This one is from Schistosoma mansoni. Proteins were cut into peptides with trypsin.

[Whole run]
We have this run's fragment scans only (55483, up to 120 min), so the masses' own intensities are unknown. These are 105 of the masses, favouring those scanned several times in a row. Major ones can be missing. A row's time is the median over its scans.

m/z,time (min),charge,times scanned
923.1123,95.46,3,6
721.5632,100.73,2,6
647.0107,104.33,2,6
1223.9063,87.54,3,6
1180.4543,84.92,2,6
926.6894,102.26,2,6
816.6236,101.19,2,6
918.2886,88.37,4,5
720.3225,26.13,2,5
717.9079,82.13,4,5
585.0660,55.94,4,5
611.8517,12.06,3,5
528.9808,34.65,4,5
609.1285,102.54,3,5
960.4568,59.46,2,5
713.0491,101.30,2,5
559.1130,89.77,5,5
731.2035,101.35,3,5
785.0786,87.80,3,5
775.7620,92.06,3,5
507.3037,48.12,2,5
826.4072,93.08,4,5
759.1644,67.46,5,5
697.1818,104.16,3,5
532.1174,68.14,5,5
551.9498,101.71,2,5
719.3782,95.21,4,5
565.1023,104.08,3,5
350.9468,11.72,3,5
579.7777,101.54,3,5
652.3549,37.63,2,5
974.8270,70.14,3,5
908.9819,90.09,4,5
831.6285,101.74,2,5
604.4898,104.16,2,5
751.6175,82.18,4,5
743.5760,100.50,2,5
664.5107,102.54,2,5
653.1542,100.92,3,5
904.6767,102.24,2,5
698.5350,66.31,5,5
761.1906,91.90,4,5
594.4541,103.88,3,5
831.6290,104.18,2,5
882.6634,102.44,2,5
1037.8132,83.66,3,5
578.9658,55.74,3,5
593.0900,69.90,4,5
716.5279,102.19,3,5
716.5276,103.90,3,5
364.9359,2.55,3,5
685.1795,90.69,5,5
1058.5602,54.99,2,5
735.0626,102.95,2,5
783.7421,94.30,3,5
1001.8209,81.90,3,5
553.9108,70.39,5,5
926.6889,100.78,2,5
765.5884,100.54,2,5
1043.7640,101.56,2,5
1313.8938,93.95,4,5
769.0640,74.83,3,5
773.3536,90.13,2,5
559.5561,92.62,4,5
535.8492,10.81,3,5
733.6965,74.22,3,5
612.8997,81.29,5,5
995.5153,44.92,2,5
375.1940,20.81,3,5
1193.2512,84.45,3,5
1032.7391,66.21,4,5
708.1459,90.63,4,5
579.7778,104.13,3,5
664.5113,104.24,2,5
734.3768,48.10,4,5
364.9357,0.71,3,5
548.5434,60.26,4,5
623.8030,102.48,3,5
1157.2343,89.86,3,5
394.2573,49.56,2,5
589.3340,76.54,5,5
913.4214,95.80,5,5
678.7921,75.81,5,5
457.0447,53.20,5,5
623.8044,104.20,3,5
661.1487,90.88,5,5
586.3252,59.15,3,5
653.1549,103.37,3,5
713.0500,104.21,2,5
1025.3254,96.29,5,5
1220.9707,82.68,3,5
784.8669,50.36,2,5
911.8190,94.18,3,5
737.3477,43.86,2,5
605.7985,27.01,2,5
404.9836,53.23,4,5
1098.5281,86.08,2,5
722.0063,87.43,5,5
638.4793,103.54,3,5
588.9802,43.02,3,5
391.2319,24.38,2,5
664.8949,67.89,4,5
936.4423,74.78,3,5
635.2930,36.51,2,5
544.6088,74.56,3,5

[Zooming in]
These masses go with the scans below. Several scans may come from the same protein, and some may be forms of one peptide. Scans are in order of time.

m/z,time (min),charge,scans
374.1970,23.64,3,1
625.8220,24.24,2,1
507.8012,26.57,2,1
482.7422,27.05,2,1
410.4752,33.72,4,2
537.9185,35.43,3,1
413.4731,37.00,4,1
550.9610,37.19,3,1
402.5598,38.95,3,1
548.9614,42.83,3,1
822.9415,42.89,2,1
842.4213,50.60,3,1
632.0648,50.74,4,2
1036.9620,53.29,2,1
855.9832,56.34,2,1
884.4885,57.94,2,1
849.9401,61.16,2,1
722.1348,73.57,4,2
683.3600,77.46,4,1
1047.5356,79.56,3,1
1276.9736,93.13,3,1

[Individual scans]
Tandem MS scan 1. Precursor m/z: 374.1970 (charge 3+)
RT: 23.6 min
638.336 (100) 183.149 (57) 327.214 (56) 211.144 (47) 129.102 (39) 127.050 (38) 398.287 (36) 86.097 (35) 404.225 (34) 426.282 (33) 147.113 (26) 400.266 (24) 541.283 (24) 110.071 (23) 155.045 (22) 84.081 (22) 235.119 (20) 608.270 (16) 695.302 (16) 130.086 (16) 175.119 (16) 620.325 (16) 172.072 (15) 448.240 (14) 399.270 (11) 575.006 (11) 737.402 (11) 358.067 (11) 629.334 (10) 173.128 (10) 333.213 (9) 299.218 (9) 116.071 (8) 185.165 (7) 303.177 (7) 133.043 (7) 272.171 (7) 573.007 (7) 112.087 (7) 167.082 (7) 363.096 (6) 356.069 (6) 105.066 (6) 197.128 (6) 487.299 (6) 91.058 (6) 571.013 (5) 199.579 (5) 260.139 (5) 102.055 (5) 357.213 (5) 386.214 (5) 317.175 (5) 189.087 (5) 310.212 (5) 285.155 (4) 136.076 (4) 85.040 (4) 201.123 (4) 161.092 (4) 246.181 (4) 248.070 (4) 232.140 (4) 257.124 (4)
Sequence: RLGVSC[+57.0215]DSVK, firm
Peak annotations:
  84.08 imm K-17
  86.10 imm L/I
  112.09 imm R-17
  129.10 y1-18
  130.09 y1-17
  133.04 imm C(cam)
  147.11 y1
  246.18 y2
  299.22 a3
  327.21 b3
  333.21 y3
  357.21 int(LGVS)
  363.10 int(SC[+57.0215]D)
  398.29 a4
  426.28 b4
  448.24 y4
  608.27 y5
  695.30 y6

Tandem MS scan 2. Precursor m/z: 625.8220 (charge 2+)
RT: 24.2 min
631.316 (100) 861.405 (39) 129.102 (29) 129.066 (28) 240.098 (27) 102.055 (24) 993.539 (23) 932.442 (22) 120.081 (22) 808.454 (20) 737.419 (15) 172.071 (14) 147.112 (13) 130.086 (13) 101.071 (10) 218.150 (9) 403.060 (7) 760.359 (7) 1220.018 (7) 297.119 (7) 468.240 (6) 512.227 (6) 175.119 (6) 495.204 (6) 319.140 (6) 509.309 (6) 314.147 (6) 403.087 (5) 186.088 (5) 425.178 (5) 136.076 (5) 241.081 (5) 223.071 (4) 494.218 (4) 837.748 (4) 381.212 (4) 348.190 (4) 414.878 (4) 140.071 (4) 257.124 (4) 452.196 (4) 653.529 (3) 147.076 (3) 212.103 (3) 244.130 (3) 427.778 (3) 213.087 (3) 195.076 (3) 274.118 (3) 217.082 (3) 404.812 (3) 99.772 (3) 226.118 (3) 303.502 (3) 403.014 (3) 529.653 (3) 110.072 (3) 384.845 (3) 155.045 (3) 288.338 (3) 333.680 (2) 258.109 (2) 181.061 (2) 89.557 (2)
Sequence: EQGQALDKYAK, firm
Peak annotations:
  101.07 imm Q
  102.06 a1
  129.10 y1-18
  130.09 y1-17
  136.08 imm Y
  147.11 y1
  218.15 y2
  240.10 b2-18
  241.08 b2-17
  257.12 int(GQA)
  258.11 b2
  297.12 b3-18
  314.15 int(QGQ)
  381.21 y3
  425.18 b4-18
  509.31 y4
  737.42 y6
  808.45 y7
  993.54 y9
Likely interfering peptide: GNFATEPGQSSR, 2+, precursor 625.79. Ions: b2 172.07, y1 175.12, b3 319.14, y6 631.32, y7 760.36, y8 861.41, y9 932.44

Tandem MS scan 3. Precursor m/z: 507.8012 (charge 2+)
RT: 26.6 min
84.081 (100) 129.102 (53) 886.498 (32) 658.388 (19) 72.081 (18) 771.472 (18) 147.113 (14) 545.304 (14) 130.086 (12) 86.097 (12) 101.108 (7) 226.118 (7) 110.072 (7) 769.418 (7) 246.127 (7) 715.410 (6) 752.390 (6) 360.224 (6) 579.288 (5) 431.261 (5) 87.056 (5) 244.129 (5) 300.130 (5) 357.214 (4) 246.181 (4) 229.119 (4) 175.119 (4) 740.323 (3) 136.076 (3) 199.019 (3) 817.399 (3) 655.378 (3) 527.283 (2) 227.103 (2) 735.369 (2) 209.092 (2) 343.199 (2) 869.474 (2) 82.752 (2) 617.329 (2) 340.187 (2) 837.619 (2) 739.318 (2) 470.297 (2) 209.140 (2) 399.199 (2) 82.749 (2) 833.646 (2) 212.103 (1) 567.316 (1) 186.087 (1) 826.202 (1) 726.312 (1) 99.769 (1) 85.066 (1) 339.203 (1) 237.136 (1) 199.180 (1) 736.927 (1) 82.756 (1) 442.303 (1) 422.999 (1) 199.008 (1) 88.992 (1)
Sequence: KDLLNANVK, firm
Peak annotations:
  72.08 imm V
  84.08 imm K-17
  86.10 imm L/I
  87.06 imm N
  101.11 a1
  129.10 y1-18
  130.09 y1-17
  147.11 y1
  186.09 int(NA)
  226.12 b2-18
  227.10 b2-17
  229.12 int(DL)
  244.13 b2
  246.18 y2
  300.13 int(NAN)
  339.20 b3-18
  340.19 b3-17
  343.20 y3-17
  357.21 b3
  360.22 y3
  399.20 int(NANV)
  431.26 y4
  442.30 a4
  470.30 b4
  545.30 y5
  567.32 b5-17
  655.38 b6
  658.39 y6
  752.39 b7-17
  769.42 b7
  771.47 y7
  869.47 y8-17
  886.50 y8

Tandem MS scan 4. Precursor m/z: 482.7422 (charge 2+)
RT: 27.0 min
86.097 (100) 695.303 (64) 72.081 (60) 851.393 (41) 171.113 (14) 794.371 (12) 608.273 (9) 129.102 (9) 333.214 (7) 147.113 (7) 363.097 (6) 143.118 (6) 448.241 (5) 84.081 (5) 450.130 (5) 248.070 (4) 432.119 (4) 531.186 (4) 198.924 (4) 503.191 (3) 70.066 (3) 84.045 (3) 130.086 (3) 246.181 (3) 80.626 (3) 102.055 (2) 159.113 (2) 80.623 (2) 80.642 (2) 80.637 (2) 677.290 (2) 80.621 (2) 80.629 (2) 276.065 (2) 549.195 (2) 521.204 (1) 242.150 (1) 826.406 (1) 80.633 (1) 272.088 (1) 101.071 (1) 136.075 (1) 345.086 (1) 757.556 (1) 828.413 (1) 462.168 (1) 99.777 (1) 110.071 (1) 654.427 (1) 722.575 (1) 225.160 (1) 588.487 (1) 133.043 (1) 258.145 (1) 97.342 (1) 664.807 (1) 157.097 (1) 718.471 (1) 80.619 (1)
Against scan 1, the neutral mass is about 156.10 Da lighter. The peaks in common include that scan's y1, y2, y3, y4, y5 and y6. Shifted by that mass: that scan's b3 to 171.11 (b2 here).
Sequence: LGVSC[+57.0215]DSVK, firm
Peak annotations:
  72.08 imm V
  84.08 imm K-17
  86.10 imm L/I
  129.10 y1-18
  130.09 y1-17
  133.04 imm C(cam)
  143.12 a2
  147.11 y1
  157.10 int(GV)
  171.11 b2
  246.18 y2
  248.07 int(SC[+57.0215])
  276.07 int(C[+57.0215]D)
  333.21 y3
  345.09 int(SC[+57.0215]D-18)
  363.10 int(SC[+57.0215]D)
  448.24 y4
  450.13 int(SC[+57.0215]DS)
  462.17 int(VSC[+57.0215]D)
  608.27 y5
  677.29 y6-18
  695.30 y6
  794.37 y7
  851.39 y8

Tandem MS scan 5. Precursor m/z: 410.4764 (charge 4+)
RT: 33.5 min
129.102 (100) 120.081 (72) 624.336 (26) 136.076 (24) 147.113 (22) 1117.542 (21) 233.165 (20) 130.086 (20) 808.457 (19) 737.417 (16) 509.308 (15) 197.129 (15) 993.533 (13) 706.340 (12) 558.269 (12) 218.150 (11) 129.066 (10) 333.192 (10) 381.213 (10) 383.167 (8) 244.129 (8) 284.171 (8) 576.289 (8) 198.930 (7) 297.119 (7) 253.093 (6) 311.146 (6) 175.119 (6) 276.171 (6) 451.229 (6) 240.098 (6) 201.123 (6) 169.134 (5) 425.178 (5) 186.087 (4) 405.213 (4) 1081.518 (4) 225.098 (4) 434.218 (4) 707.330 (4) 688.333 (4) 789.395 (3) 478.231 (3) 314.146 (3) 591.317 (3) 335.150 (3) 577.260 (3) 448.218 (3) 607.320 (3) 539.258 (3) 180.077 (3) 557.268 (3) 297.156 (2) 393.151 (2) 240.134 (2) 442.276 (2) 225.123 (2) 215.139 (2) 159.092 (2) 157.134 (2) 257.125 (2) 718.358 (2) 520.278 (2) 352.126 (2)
Compared with scan 2, the neutral mass is about 388.25 Da heavier. Recurring here: scan 2's y1, y2, y3, y4, y6, y7 and y9.
Sequence: IFKEQGQALDKYAK, firm
Peak annotations:
  120.08 imm F
  129.10 y1-18
  130.09 y1-17
  136.08 imm Y
  147.11 y1
  186.09 int(QG)
  201.12 y2-17
  218.15 y2
  233.17 a2
  244.13 int(DK)
  257.13 int(GQA)
  276.17 int(FK)
  314.15 int(QGQ)
  381.21 y3
  405.21 int(FKE)
  478.23 int(DKYA)
  509.31 y4
  520.28 int(LDKY)
  624.34 y5
  737.42 y6
  808.46 y7
  993.53 y9

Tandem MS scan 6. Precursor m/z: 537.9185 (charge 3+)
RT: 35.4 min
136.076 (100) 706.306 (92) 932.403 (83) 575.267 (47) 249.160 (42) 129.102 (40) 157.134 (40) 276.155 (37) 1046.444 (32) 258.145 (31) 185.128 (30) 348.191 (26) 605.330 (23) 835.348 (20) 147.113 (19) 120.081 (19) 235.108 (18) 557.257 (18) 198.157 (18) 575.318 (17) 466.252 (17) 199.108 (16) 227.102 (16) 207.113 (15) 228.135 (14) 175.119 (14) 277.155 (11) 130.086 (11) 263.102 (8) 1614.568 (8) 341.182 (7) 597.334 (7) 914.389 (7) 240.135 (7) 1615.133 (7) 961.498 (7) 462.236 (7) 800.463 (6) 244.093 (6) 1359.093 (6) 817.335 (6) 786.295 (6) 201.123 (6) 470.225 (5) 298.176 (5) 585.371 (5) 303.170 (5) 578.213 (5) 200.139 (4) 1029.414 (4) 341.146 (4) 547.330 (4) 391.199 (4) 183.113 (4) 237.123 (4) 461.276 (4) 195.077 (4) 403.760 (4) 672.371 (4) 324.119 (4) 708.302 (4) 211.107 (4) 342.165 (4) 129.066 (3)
Sequence: no peptide assigned

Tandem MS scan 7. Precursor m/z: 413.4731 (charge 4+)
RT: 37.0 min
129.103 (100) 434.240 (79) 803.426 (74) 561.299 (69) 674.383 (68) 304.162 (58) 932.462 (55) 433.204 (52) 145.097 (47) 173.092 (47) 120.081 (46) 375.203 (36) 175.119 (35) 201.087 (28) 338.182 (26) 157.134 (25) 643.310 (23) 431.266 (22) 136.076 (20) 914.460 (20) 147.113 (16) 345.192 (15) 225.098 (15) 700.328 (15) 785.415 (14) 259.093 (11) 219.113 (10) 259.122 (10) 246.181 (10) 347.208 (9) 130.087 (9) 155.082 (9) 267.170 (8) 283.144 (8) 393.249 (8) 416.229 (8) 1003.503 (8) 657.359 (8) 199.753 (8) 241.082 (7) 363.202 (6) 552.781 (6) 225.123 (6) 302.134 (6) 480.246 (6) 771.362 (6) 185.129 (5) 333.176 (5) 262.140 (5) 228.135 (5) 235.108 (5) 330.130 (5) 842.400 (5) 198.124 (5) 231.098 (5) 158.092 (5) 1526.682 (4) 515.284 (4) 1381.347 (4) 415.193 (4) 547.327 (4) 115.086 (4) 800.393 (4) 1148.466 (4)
Sequence: SKFAITAEELKEER, firm
Peak annotations:
  120.08 imm F
  145.10 int(TA-28)
  155.08 int(TA-18)
  157.13 int(AI-28)
  158.09 y1-17
  173.09 int(TA)
  175.12 y1
  185.13 int(AI)
  198.12 b2-18
  201.09 int(AE)
  219.11 int(FA)
  231.10 int(EE-28)
  241.08 int(EE-18)
  259.09 int(EE)
  302.13 int(TAE)
  304.16 y2
  330.13 int(AEE)
  345.19 b3-18
  347.21 int(KFA)
  363.20 b3
  415.19 y3-18
  416.23 b4-18
  433.20 y3
  434.24 b4
  480.25 b9-18^2+
  547.33 b5
  552.78 y9^2+
  561.30 y4
  657.36 y5-17
  674.38 y5
  785.42 y6-18
  803.43 y6
  914.46 y7-18
  932.46 y7
  1003.50 y8

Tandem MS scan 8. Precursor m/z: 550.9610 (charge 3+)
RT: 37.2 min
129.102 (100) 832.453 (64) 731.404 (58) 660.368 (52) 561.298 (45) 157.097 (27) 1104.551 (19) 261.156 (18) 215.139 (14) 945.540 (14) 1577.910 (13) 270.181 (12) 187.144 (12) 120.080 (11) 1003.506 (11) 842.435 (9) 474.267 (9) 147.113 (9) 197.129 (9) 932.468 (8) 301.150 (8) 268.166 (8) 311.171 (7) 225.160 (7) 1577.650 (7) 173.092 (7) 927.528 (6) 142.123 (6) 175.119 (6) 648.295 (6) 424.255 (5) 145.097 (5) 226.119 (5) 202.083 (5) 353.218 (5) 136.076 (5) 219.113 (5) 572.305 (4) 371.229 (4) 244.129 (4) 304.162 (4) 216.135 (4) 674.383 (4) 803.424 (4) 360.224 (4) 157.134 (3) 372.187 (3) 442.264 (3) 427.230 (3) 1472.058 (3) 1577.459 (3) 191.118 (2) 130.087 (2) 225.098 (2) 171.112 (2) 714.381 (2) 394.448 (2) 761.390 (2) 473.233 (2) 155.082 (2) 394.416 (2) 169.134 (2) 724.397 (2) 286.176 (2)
The same neutral mass as scan 7, at another charge and at about the same time. Shared peaks include scan 7's y1, y2, y4, y5, y6, y7 and y8.
Sequence: SKFAITAEELKEER, good
Peak annotations:
  120.08 imm F
  175.12 y1
  216.14 b2
  304.16 y2
  561.30 y4
  674.38 y5
  803.42 y6
  932.47 y7
  1003.51 y8
  1104.55 y9
Likely interfering peptide: GVLTAVSNVNK, 2+, precursor 551.32. Ions: y1 147.11, b2 157.10, y2 261.16, b3 270.18, y3 360.22, b4 371.23, b5 442.26, y4 474.27, y6 660.37, y7 731.40, y8 832.45, y9 945.54

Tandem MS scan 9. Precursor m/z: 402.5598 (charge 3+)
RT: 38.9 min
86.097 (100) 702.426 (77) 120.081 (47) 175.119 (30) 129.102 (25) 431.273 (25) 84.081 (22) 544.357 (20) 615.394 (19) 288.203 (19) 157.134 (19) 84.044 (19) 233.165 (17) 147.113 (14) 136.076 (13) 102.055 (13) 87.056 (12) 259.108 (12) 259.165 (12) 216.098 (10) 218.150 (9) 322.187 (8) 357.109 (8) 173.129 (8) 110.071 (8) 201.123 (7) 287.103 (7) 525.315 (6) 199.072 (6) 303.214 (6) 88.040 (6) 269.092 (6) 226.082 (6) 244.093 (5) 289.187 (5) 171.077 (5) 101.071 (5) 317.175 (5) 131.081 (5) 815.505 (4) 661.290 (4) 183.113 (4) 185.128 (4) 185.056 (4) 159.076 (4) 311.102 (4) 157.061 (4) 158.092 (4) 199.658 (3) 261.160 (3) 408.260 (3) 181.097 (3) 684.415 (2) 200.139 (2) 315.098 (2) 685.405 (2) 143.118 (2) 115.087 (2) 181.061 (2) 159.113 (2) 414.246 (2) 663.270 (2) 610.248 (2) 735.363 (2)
Sequence: NEFLSAIQKR, firm
Peak annotations:
  84.04 imm E-18
  84.08 imm K-17
  86.10 imm L/I
  87.06 a1
  101.07 imm Q
  102.06 imm E
  120.08 imm F
  131.08 int(SA-28)
  157.13 int(AI-28)
  158.09 y1-17
  159.08 int(SA)
  173.13 int(LS-28)
  175.12 y1
  183.11 int(LS-18)
  185.13 int(AI)
  201.12 int(LS)
  216.10 a2
  226.08 b2-18
  233.17 int(FL-28)
  244.09 b2
  261.16 int(FL)
  303.21 y2
  408.26 y7^2+
  414.25 y3-17
  431.27 y3
  544.36 y4
  615.39 y5
  684.42 y6-18
  685.41 y6-17
  702.43 y6
  815.51 y7

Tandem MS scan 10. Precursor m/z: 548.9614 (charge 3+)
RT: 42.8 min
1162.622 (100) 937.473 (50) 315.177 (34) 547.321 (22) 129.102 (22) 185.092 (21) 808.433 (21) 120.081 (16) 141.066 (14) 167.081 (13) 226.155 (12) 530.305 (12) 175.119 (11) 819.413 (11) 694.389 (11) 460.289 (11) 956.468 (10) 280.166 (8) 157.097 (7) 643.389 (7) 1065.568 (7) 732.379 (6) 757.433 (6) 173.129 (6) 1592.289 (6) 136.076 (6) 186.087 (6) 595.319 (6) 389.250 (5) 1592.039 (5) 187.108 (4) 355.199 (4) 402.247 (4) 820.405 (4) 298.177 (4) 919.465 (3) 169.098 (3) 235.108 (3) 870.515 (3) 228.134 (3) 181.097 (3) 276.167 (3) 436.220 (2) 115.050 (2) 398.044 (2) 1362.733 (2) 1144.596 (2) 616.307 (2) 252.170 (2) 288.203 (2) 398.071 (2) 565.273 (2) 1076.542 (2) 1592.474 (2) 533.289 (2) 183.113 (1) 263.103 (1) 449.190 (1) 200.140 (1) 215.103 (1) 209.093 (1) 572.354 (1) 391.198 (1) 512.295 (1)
Sequence: NAPSIPKENFSALTR, firm
Peak annotations:
  120.08 imm F
  157.10 int(PS-28)
  167.08 int(PS-18)
  169.10 int(AP)
  175.12 y1
  185.09 int(PS)
  186.09 b2
  226.16 int(PK)
  235.11 int(FS)
  276.17 y2
  280.17 int(PSI-18)
  298.18 int(PSI)
  355.20 int(PKE)
  389.25 y3
  460.29 y4
  533.29 y9^2+
  547.32 y5
  616.31 int(PKENF)
  694.39 y6
  808.43 y7
  919.47 y8-18
  937.47 y8
  1065.57 y9
  1162.62 y10
  1362.73 y12
Likely interfering peptide: EPLNIQLNR, 2+, precursor 548.81. Ions: y3 402.25, y4 530.31, y5 643.39, y6 757.43, y7 870.52

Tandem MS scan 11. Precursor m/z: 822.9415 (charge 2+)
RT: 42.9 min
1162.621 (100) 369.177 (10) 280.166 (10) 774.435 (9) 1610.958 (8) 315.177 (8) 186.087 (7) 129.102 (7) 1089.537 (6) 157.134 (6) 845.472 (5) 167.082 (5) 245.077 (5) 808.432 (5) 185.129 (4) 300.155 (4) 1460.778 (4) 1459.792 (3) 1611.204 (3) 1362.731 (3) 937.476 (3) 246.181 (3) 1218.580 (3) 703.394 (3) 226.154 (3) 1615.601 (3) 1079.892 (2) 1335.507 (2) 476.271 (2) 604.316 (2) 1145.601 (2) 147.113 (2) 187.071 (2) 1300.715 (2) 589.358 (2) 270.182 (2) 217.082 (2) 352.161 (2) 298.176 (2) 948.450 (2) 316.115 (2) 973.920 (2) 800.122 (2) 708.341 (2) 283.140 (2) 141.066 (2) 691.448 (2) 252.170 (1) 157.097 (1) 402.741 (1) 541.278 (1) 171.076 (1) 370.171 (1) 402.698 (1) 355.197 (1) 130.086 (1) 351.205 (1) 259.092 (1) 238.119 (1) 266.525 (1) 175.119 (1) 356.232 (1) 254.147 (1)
The same neutral mass as scan 10, at another charge and at about the same time. The peaks in common include scan 10's b2, y1, y7, y8, y10 and y12.
Sequence: NAPSIPKENFSALTR, firm
Peak annotations:
  157.13 int(AL-28)
  175.12 y1
  185.13 int(AL)
  186.09 b2
  226.15 int(PK)
  280.17 int(PSI-18)
  283.14 b3
  298.18 int(PSI)
  352.16 b4-18
  355.20 int(PKE)
  370.17 b4
  808.43 y7
  937.48 y8
  1145.60 y10-17
  1162.62 y10
  1362.73 y12
  1459.79 y13

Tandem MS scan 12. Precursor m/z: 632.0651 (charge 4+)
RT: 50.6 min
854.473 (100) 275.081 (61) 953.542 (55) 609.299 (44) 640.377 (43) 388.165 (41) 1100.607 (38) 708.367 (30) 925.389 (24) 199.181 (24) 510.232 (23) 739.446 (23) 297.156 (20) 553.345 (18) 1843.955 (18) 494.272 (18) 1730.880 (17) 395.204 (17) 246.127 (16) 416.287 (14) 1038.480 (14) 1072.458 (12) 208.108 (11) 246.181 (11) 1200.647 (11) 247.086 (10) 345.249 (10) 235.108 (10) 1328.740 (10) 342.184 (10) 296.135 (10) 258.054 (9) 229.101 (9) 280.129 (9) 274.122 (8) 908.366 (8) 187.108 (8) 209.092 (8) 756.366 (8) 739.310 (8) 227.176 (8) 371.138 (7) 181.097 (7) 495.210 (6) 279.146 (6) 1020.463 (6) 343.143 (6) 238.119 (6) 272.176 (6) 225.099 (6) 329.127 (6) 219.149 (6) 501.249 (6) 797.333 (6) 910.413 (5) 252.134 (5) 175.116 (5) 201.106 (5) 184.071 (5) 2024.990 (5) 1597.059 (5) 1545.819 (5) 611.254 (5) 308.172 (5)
Sequence: NC[+57.0215]IIWGNHSNTQFVDVSHAVVK, firm
Peak annotations:
  187.11 int(VS)
  199.18 int(II-28)
  225.10 int(HS)
  227.18 int(II)
  246.13 int(C[+57.0215]I-28)
  246.18 y2
  247.09 a2
  258.05 b2-17
  274.12 int(C[+57.0215]I)
  275.08 b2
  296.14 int(SHA)
  308.17 int(HAV)
  345.25 y3
  371.14 b3-17
  388.17 b3
  395.20 int(VSHA)
  416.29 y4
  495.21 int(WGNH)
  501.25 b4
  553.35 y5
  640.38 y6
  739.45 y7
  854.47 y8
  953.54 y9
  1100.61 y10
  2024.99 y18
Likely interfering peptide: QPPMIILGETDKPIYRPGENVR, 4+, precursor 631.59. Ions: y10 1200.65, y11 1328.74, y15 1730.88, y16 1843.96

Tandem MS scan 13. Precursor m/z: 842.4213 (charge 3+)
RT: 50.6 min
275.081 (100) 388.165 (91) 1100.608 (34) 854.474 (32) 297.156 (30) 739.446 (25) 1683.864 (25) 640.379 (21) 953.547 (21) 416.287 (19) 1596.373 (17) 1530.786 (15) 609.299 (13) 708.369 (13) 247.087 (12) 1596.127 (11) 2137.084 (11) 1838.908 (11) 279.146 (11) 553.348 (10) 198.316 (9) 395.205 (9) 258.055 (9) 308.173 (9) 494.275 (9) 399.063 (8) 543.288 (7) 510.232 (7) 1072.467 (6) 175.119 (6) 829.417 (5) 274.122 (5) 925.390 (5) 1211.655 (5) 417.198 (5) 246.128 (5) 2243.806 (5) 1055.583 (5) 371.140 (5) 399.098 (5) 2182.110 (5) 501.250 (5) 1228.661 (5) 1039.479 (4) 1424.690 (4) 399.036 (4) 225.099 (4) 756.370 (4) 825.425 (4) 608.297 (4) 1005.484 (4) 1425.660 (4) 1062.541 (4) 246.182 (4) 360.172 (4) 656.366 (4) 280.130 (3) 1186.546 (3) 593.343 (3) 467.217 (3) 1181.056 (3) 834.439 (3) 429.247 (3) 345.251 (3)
Same neutral mass as scan 12, in a different charge state and at about the same time. Shared peaks include scan 12's y3, y4, y5, y6, y7, y8, y9 and y10.
Sequence: NC[+57.0215]IIWGNHSNTQFVDVSHAVVK, good
Peak annotations:
  225.10 int(HS)
  246.13 int(C[+57.0215]I-28)
  246.18 y2
  247.09 a2
  258.06 b2-17
  274.12 int(C[+57.0215]I)
  275.08 b2
  308.17 int(HAV)
  345.25 y3
  360.17 a3
  371.14 b3-17
  388.17 b3
  395.21 int(VSHA)
  416.29 y4
  501.25 b4
  553.35 y5
  640.38 y6
  656.37 y12-18^2+
  739.45 y7
  825.43 y15-18^2+
  834.44 y15^2+
  854.47 y8
  953.55 y9
  1100.61 y10
  1181.06 b21-18^2+
  1211.66 y11-17
  1228.66 y11
  1530.79 y14
  1838.91 y17

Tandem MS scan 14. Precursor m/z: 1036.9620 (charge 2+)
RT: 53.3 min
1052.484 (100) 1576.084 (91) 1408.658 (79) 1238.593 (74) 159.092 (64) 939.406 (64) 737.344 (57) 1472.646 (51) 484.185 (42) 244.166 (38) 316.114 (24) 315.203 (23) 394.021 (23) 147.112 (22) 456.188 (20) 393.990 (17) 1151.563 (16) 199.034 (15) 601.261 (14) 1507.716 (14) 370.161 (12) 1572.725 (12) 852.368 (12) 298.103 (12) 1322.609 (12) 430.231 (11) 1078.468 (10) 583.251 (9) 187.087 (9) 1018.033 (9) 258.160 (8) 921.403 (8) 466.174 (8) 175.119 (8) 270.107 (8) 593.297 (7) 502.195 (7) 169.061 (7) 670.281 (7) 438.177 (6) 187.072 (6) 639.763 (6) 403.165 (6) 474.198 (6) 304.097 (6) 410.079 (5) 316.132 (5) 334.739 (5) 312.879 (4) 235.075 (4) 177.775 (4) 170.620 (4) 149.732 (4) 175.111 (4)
Sequence: EGEWVSM[+15.9949]SVISDGSYDAPK, firm
Peak annotations:
  147.11 y1
  159.09 imm W
  169.06 b2-18
  187.07 b2
  235.08 int(SM[+15.9949])
  244.17 y2
  298.10 b3-18
  315.20 y3
  316.11 b3
  316.13 int(EW)
  430.23 y4
  474.20 a4
  484.19 b4-18
  502.20 b4
  583.25 b5-18
  593.30 y5
  601.26 b5
  670.28 b6-18
  737.34 y7
  852.37 y8
  921.40 y9-18
  939.41 y9
  1052.48 y10
  1151.56 y11
  1238.59 y12
  1408.66 y14-64
  1472.65 y14

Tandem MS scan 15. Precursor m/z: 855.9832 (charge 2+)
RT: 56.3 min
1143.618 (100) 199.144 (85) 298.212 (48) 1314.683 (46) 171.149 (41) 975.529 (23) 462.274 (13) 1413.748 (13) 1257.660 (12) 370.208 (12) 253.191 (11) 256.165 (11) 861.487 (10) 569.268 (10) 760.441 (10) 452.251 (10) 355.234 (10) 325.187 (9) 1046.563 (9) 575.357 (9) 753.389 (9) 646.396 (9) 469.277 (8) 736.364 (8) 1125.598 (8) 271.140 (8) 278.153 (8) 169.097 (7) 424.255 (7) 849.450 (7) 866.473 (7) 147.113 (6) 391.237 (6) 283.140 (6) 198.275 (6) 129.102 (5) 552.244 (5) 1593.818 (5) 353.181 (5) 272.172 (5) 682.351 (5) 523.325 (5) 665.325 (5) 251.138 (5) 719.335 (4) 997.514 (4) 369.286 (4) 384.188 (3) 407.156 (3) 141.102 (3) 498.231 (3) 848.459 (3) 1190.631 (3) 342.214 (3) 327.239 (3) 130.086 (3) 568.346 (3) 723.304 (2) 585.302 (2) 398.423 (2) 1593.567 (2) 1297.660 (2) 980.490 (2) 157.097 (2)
Sequence: VVVVGNPANTNALALMK, firm
Peak annotations:
  129.10 y1-18
  130.09 y1-17
  141.10 int(PA-28)
  147.11 y1
  157.10 int(VG)
  169.10 int(PA)
  171.15 a2
  199.14 b2
  256.17 int(VVG)
  271.14 int(VGN)
  278.15 y2
  283.14 int(NPA)
  298.21 b3
  355.23 int(VVVG)
  370.21 int(VVGN)
  384.19 int(PANT)
  391.24 y3
  462.27 y4
  498.23 int(PANTN)
  568.35 b6
  569.27 int(PANTNA)
  575.36 y5
  646.40 y6
  760.44 y7
  861.49 y8
  975.53 y9
  1046.56 y10
  1125.60 y11-18
  1143.62 y11
  1257.66 y12
  1297.66 y13-17
  1314.68 y13
  1413.75 y14

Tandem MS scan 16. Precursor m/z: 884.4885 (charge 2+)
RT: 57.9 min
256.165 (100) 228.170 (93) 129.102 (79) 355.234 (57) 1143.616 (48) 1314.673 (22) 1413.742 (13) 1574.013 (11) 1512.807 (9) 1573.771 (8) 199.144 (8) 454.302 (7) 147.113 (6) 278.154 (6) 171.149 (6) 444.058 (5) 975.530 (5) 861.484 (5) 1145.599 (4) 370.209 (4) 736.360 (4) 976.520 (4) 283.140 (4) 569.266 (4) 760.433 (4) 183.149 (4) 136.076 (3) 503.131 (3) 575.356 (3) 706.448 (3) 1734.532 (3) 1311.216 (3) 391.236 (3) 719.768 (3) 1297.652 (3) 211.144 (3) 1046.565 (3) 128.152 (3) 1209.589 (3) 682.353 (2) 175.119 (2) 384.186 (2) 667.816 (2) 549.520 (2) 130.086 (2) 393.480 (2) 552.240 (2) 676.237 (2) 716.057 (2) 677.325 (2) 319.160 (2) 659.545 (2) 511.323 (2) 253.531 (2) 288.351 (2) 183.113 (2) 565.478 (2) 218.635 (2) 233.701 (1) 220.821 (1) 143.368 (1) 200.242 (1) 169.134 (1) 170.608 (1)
Compared with scan 15, this peptide measures about 57.01 Da heavier. Shared peaks include scan 15's y5, y7, y8, y9, y10, y11, y13 and y14.
Sequence: [+57.0215]-VVVVGNPANTNALALMK, fair
Peak annotations:
  129.10 a1
  130.09 y1-17
  147.11 y1
  171.15 int(VV-28)
  199.14 int(VV)
  228.17 a2
  256.17 b2
  278.15 y2
  283.14 int(NPA)
  355.23 b3
  370.21 int(VVGN)
  384.19 int(PANT)
  391.24 y3
  454.30 b4
  511.32 b5
  569.27 int(PANTNA)
  575.36 y5
  760.43 y7
  861.48 y8
  975.53 y9
  1046.57 y10
  1143.62 y11
  1297.65 y13-17
  1314.67 y13
  1413.74 y14
  1512.81 y15

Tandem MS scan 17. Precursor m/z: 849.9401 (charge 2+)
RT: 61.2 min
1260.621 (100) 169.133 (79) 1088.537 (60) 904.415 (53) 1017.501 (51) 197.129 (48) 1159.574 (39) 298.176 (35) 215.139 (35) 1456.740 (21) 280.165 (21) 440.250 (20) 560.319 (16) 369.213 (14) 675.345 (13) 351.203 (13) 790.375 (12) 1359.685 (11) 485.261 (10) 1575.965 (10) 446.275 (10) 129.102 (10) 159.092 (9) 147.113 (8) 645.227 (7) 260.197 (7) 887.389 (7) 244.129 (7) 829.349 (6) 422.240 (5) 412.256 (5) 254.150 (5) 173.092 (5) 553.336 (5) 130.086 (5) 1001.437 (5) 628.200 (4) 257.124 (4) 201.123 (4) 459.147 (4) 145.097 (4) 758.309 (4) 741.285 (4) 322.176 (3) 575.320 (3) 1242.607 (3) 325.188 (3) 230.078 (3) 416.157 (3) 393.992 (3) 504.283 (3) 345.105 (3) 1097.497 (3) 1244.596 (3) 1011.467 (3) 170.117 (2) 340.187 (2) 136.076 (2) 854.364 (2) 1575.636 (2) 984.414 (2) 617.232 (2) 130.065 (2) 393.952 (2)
Sequence: EIPVTAAINDDNWIK, firm
Peak annotations:
  129.10 y1-18
  130.09 y1-17
  145.10 int(TA-28)
  147.11 y1
  159.09 imm W
  169.13 int(PV-28)
  173.09 int(TA)
  197.13 int(PV)
  201.12 int(VT)
  215.14 a2
  230.08 int(ND)
  244.13 int(TAA)
  260.20 y2
  280.17 int(PVT-18)
  298.18 int(PVT)
  322.18 b3-18
  340.19 b3
  345.11 int(NDD)
  369.21 int(PVTA)
  416.16 int(DNW)
  440.25 int(PVTAA)
  446.28 y3
  459.15 int(NDDN)
  553.34 int(PVTAAI)
  560.32 y4
  675.35 y5
  790.38 y6
  887.39 y7-17
  904.42 y7
  1017.50 y8
  1088.54 y9
  1159.57 y10
  1242.61 y11-18
  1260.62 y11
  1359.69 y12
  1456.74 y13

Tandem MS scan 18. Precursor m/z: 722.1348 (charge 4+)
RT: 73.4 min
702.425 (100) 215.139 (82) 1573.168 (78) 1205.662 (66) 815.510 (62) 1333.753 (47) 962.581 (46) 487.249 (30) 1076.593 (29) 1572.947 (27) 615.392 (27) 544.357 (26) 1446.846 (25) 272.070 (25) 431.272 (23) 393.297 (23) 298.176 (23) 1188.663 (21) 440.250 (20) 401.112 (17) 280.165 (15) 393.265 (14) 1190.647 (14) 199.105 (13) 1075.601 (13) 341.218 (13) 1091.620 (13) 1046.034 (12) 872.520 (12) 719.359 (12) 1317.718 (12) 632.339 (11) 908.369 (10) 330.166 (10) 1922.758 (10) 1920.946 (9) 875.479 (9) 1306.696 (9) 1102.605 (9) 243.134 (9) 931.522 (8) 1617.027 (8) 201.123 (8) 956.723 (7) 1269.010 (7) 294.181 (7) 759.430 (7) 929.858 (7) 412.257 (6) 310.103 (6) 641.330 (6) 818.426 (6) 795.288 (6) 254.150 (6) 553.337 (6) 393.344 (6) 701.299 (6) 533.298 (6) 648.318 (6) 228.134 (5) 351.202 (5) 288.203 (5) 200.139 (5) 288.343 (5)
Against scan 9, the neutral mass is about 1679.85 Da heavier. Shared peaks include scan 9's y3, y4, y5, y6 and y7.
Sequence: EIPVTAAINDDNWIKNEFLSAIQKR, firm
Peak annotations:
  200.14 int(IN-28)
  201.12 int(VT)
  215.14 a2
  228.13 int(IN)
  243.13 b2
  280.17 int(PVT-18)
  298.18 int(PVT)
  431.27 y3
  440.25 int(PVTAA)
  544.36 y4
  553.34 int(PVTAAI)
  615.39 y5
  702.43 y6
  815.51 y7
  962.58 y8
  1046.03 y17^2+
  1091.62 y9
  1205.66 y10
  1333.75 y11
  1446.85 y12

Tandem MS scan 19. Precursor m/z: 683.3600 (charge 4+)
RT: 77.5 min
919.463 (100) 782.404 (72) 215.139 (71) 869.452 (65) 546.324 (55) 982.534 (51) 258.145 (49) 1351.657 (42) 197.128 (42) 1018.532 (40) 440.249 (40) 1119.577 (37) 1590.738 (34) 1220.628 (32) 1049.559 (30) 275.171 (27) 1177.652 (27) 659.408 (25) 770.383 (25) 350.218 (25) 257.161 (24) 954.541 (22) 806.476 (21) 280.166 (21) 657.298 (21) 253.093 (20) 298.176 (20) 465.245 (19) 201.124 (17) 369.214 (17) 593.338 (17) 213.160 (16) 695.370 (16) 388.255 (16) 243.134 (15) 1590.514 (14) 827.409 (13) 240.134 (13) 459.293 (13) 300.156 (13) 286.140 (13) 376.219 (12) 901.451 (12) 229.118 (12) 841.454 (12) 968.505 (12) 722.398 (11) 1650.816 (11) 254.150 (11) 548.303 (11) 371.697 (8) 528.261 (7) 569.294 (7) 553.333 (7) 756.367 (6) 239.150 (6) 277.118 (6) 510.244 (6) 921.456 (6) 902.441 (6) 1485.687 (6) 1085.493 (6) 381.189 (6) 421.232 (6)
Sequence: EIPVTAAINDDNWIKNEFLSAIQK picked at isotope +1, good
Peak annotations:
  215.14 a2
  243.13 b2
  257.16 y2-18
  258.15 y2-17
  275.17 y2
  280.17 int(PVT-18)
  298.18 int(PVT)
  369.21 int(PVTA)
  388.26 y3
  440.25 int(PVTAA)
  459.29 y4
  546.32 y5
  553.33 int(PVTAAI)
  659.41 y6
  806.48 y7
  902.44 y15-17^2+
  1049.56 y9
  1177.65 y10

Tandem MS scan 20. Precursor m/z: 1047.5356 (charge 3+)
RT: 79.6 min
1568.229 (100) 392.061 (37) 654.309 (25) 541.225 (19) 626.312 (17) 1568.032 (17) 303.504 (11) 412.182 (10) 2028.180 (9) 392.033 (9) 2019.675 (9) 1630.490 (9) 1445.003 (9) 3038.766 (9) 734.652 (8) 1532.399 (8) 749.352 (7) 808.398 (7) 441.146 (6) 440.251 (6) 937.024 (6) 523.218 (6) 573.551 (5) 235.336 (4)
Sequence: [-17.0265]-QDGKEIPVTAAINDDNWIKNEFLSAIQK, tentative
Peak annotations:
  412.18 b4
  523.22 b5-18
  541.23 b5
  626.31 a6
  654.31 b6

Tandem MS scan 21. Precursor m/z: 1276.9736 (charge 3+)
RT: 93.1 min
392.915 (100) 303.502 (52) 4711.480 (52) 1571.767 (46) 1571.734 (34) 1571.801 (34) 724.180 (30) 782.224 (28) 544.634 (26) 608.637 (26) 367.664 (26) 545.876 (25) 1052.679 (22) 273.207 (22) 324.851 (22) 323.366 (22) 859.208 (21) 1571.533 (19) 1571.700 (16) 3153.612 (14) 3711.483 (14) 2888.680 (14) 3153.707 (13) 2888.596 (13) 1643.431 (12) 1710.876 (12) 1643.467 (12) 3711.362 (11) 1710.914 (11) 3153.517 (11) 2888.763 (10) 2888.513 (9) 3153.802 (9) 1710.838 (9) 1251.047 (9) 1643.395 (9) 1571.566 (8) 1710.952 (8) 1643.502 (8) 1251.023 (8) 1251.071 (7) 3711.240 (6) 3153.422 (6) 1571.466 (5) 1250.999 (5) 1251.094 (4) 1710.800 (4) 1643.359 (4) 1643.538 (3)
Sequence: unidentified

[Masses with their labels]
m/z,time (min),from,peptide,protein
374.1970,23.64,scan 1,RLGVSC[+57.0215]DSVK,Malate dehydrogenase (G4V7Z7)
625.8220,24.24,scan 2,EQGQALDKYAK,Malate dehydrogenase (G4V7Z7)
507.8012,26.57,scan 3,KDLLNANVK,Malate dehydrogenase (G4V7Z7)
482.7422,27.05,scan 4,LGVSC[+57.0215]DSVK,Malate dehydrogenase (G4V7Z7)
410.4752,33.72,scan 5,IFKEQGQALDKYAK,Malate dehydrogenase (G4V7Z7)
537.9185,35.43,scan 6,unknown,-
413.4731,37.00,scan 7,SKFAITAEELKEER,Malate dehydrogenase (G4V7Z7)
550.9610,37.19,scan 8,SKFAITAEELKEER,Malate dehydrogenase (G4V7Z7)
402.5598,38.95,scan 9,NEFLSAIQKR,Malate dehydrogenase (G4V7Z7)
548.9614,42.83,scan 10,NAPSIPKENFSALTR,Malate dehydrogenase (G4V7Z7)
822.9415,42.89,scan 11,NAPSIPKENFSALTR,Malate dehydrogenase (G4V7Z7)
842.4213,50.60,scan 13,NC[+57.0215]IIWGNHSNTQFVDVSHAVVK,Malate dehydrogenase (G4V7Z7)
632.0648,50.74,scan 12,NC[+57.0215]IIWGNHSNTQFVDVSHAVVK,Malate dehydrogenase (G4V7Z7)
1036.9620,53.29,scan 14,EGEWVSM[+15.9949]SVISDGSYDAPK,Malate dehydrogenase (G4V7Z7)
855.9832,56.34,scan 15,VVVVGNPANTNALALMK,Malate dehydrogenase (G4V7Z7)
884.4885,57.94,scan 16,[+57.0215]-VVVVGNPANTNALALMK (uncertain),"Malate dehydrogenase (G4V7Z7), if the peptide is right"
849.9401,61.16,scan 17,EIPVTAAINDDNWIK,Malate dehydrogenase (G4V7Z7)
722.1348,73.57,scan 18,EIPVTAAINDDNWIKNEFLSAIQKR,Malate dehydrogenase (G4V7Z7)
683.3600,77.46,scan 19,EIPVTAAINDDNWIKNEFLSAIQK picked at isotope +1,Malate dehydrogenase (G4V7Z7)
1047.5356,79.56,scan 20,[-17.0265]-QDGKEIPVTAAINDDNWIKNEFLSAIQK (uncertain),"Malate dehydrogenase (G4V7Z7), if the peptide is right"
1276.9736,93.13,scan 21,unknown,-

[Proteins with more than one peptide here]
- Scans 1, 2, 3, 4, 5, 7, 8, 9, 10, 11, 12, 13, 14, 15, 17, 18 and 19: 14 peptides of Malate dehydrogenase (G4V7Z7). These scans cover residues 99-121, 126-157, 170-201, 206-230, 263-281 and 310-323 of its 329 residues. Scans 16 and 20 may belong here too.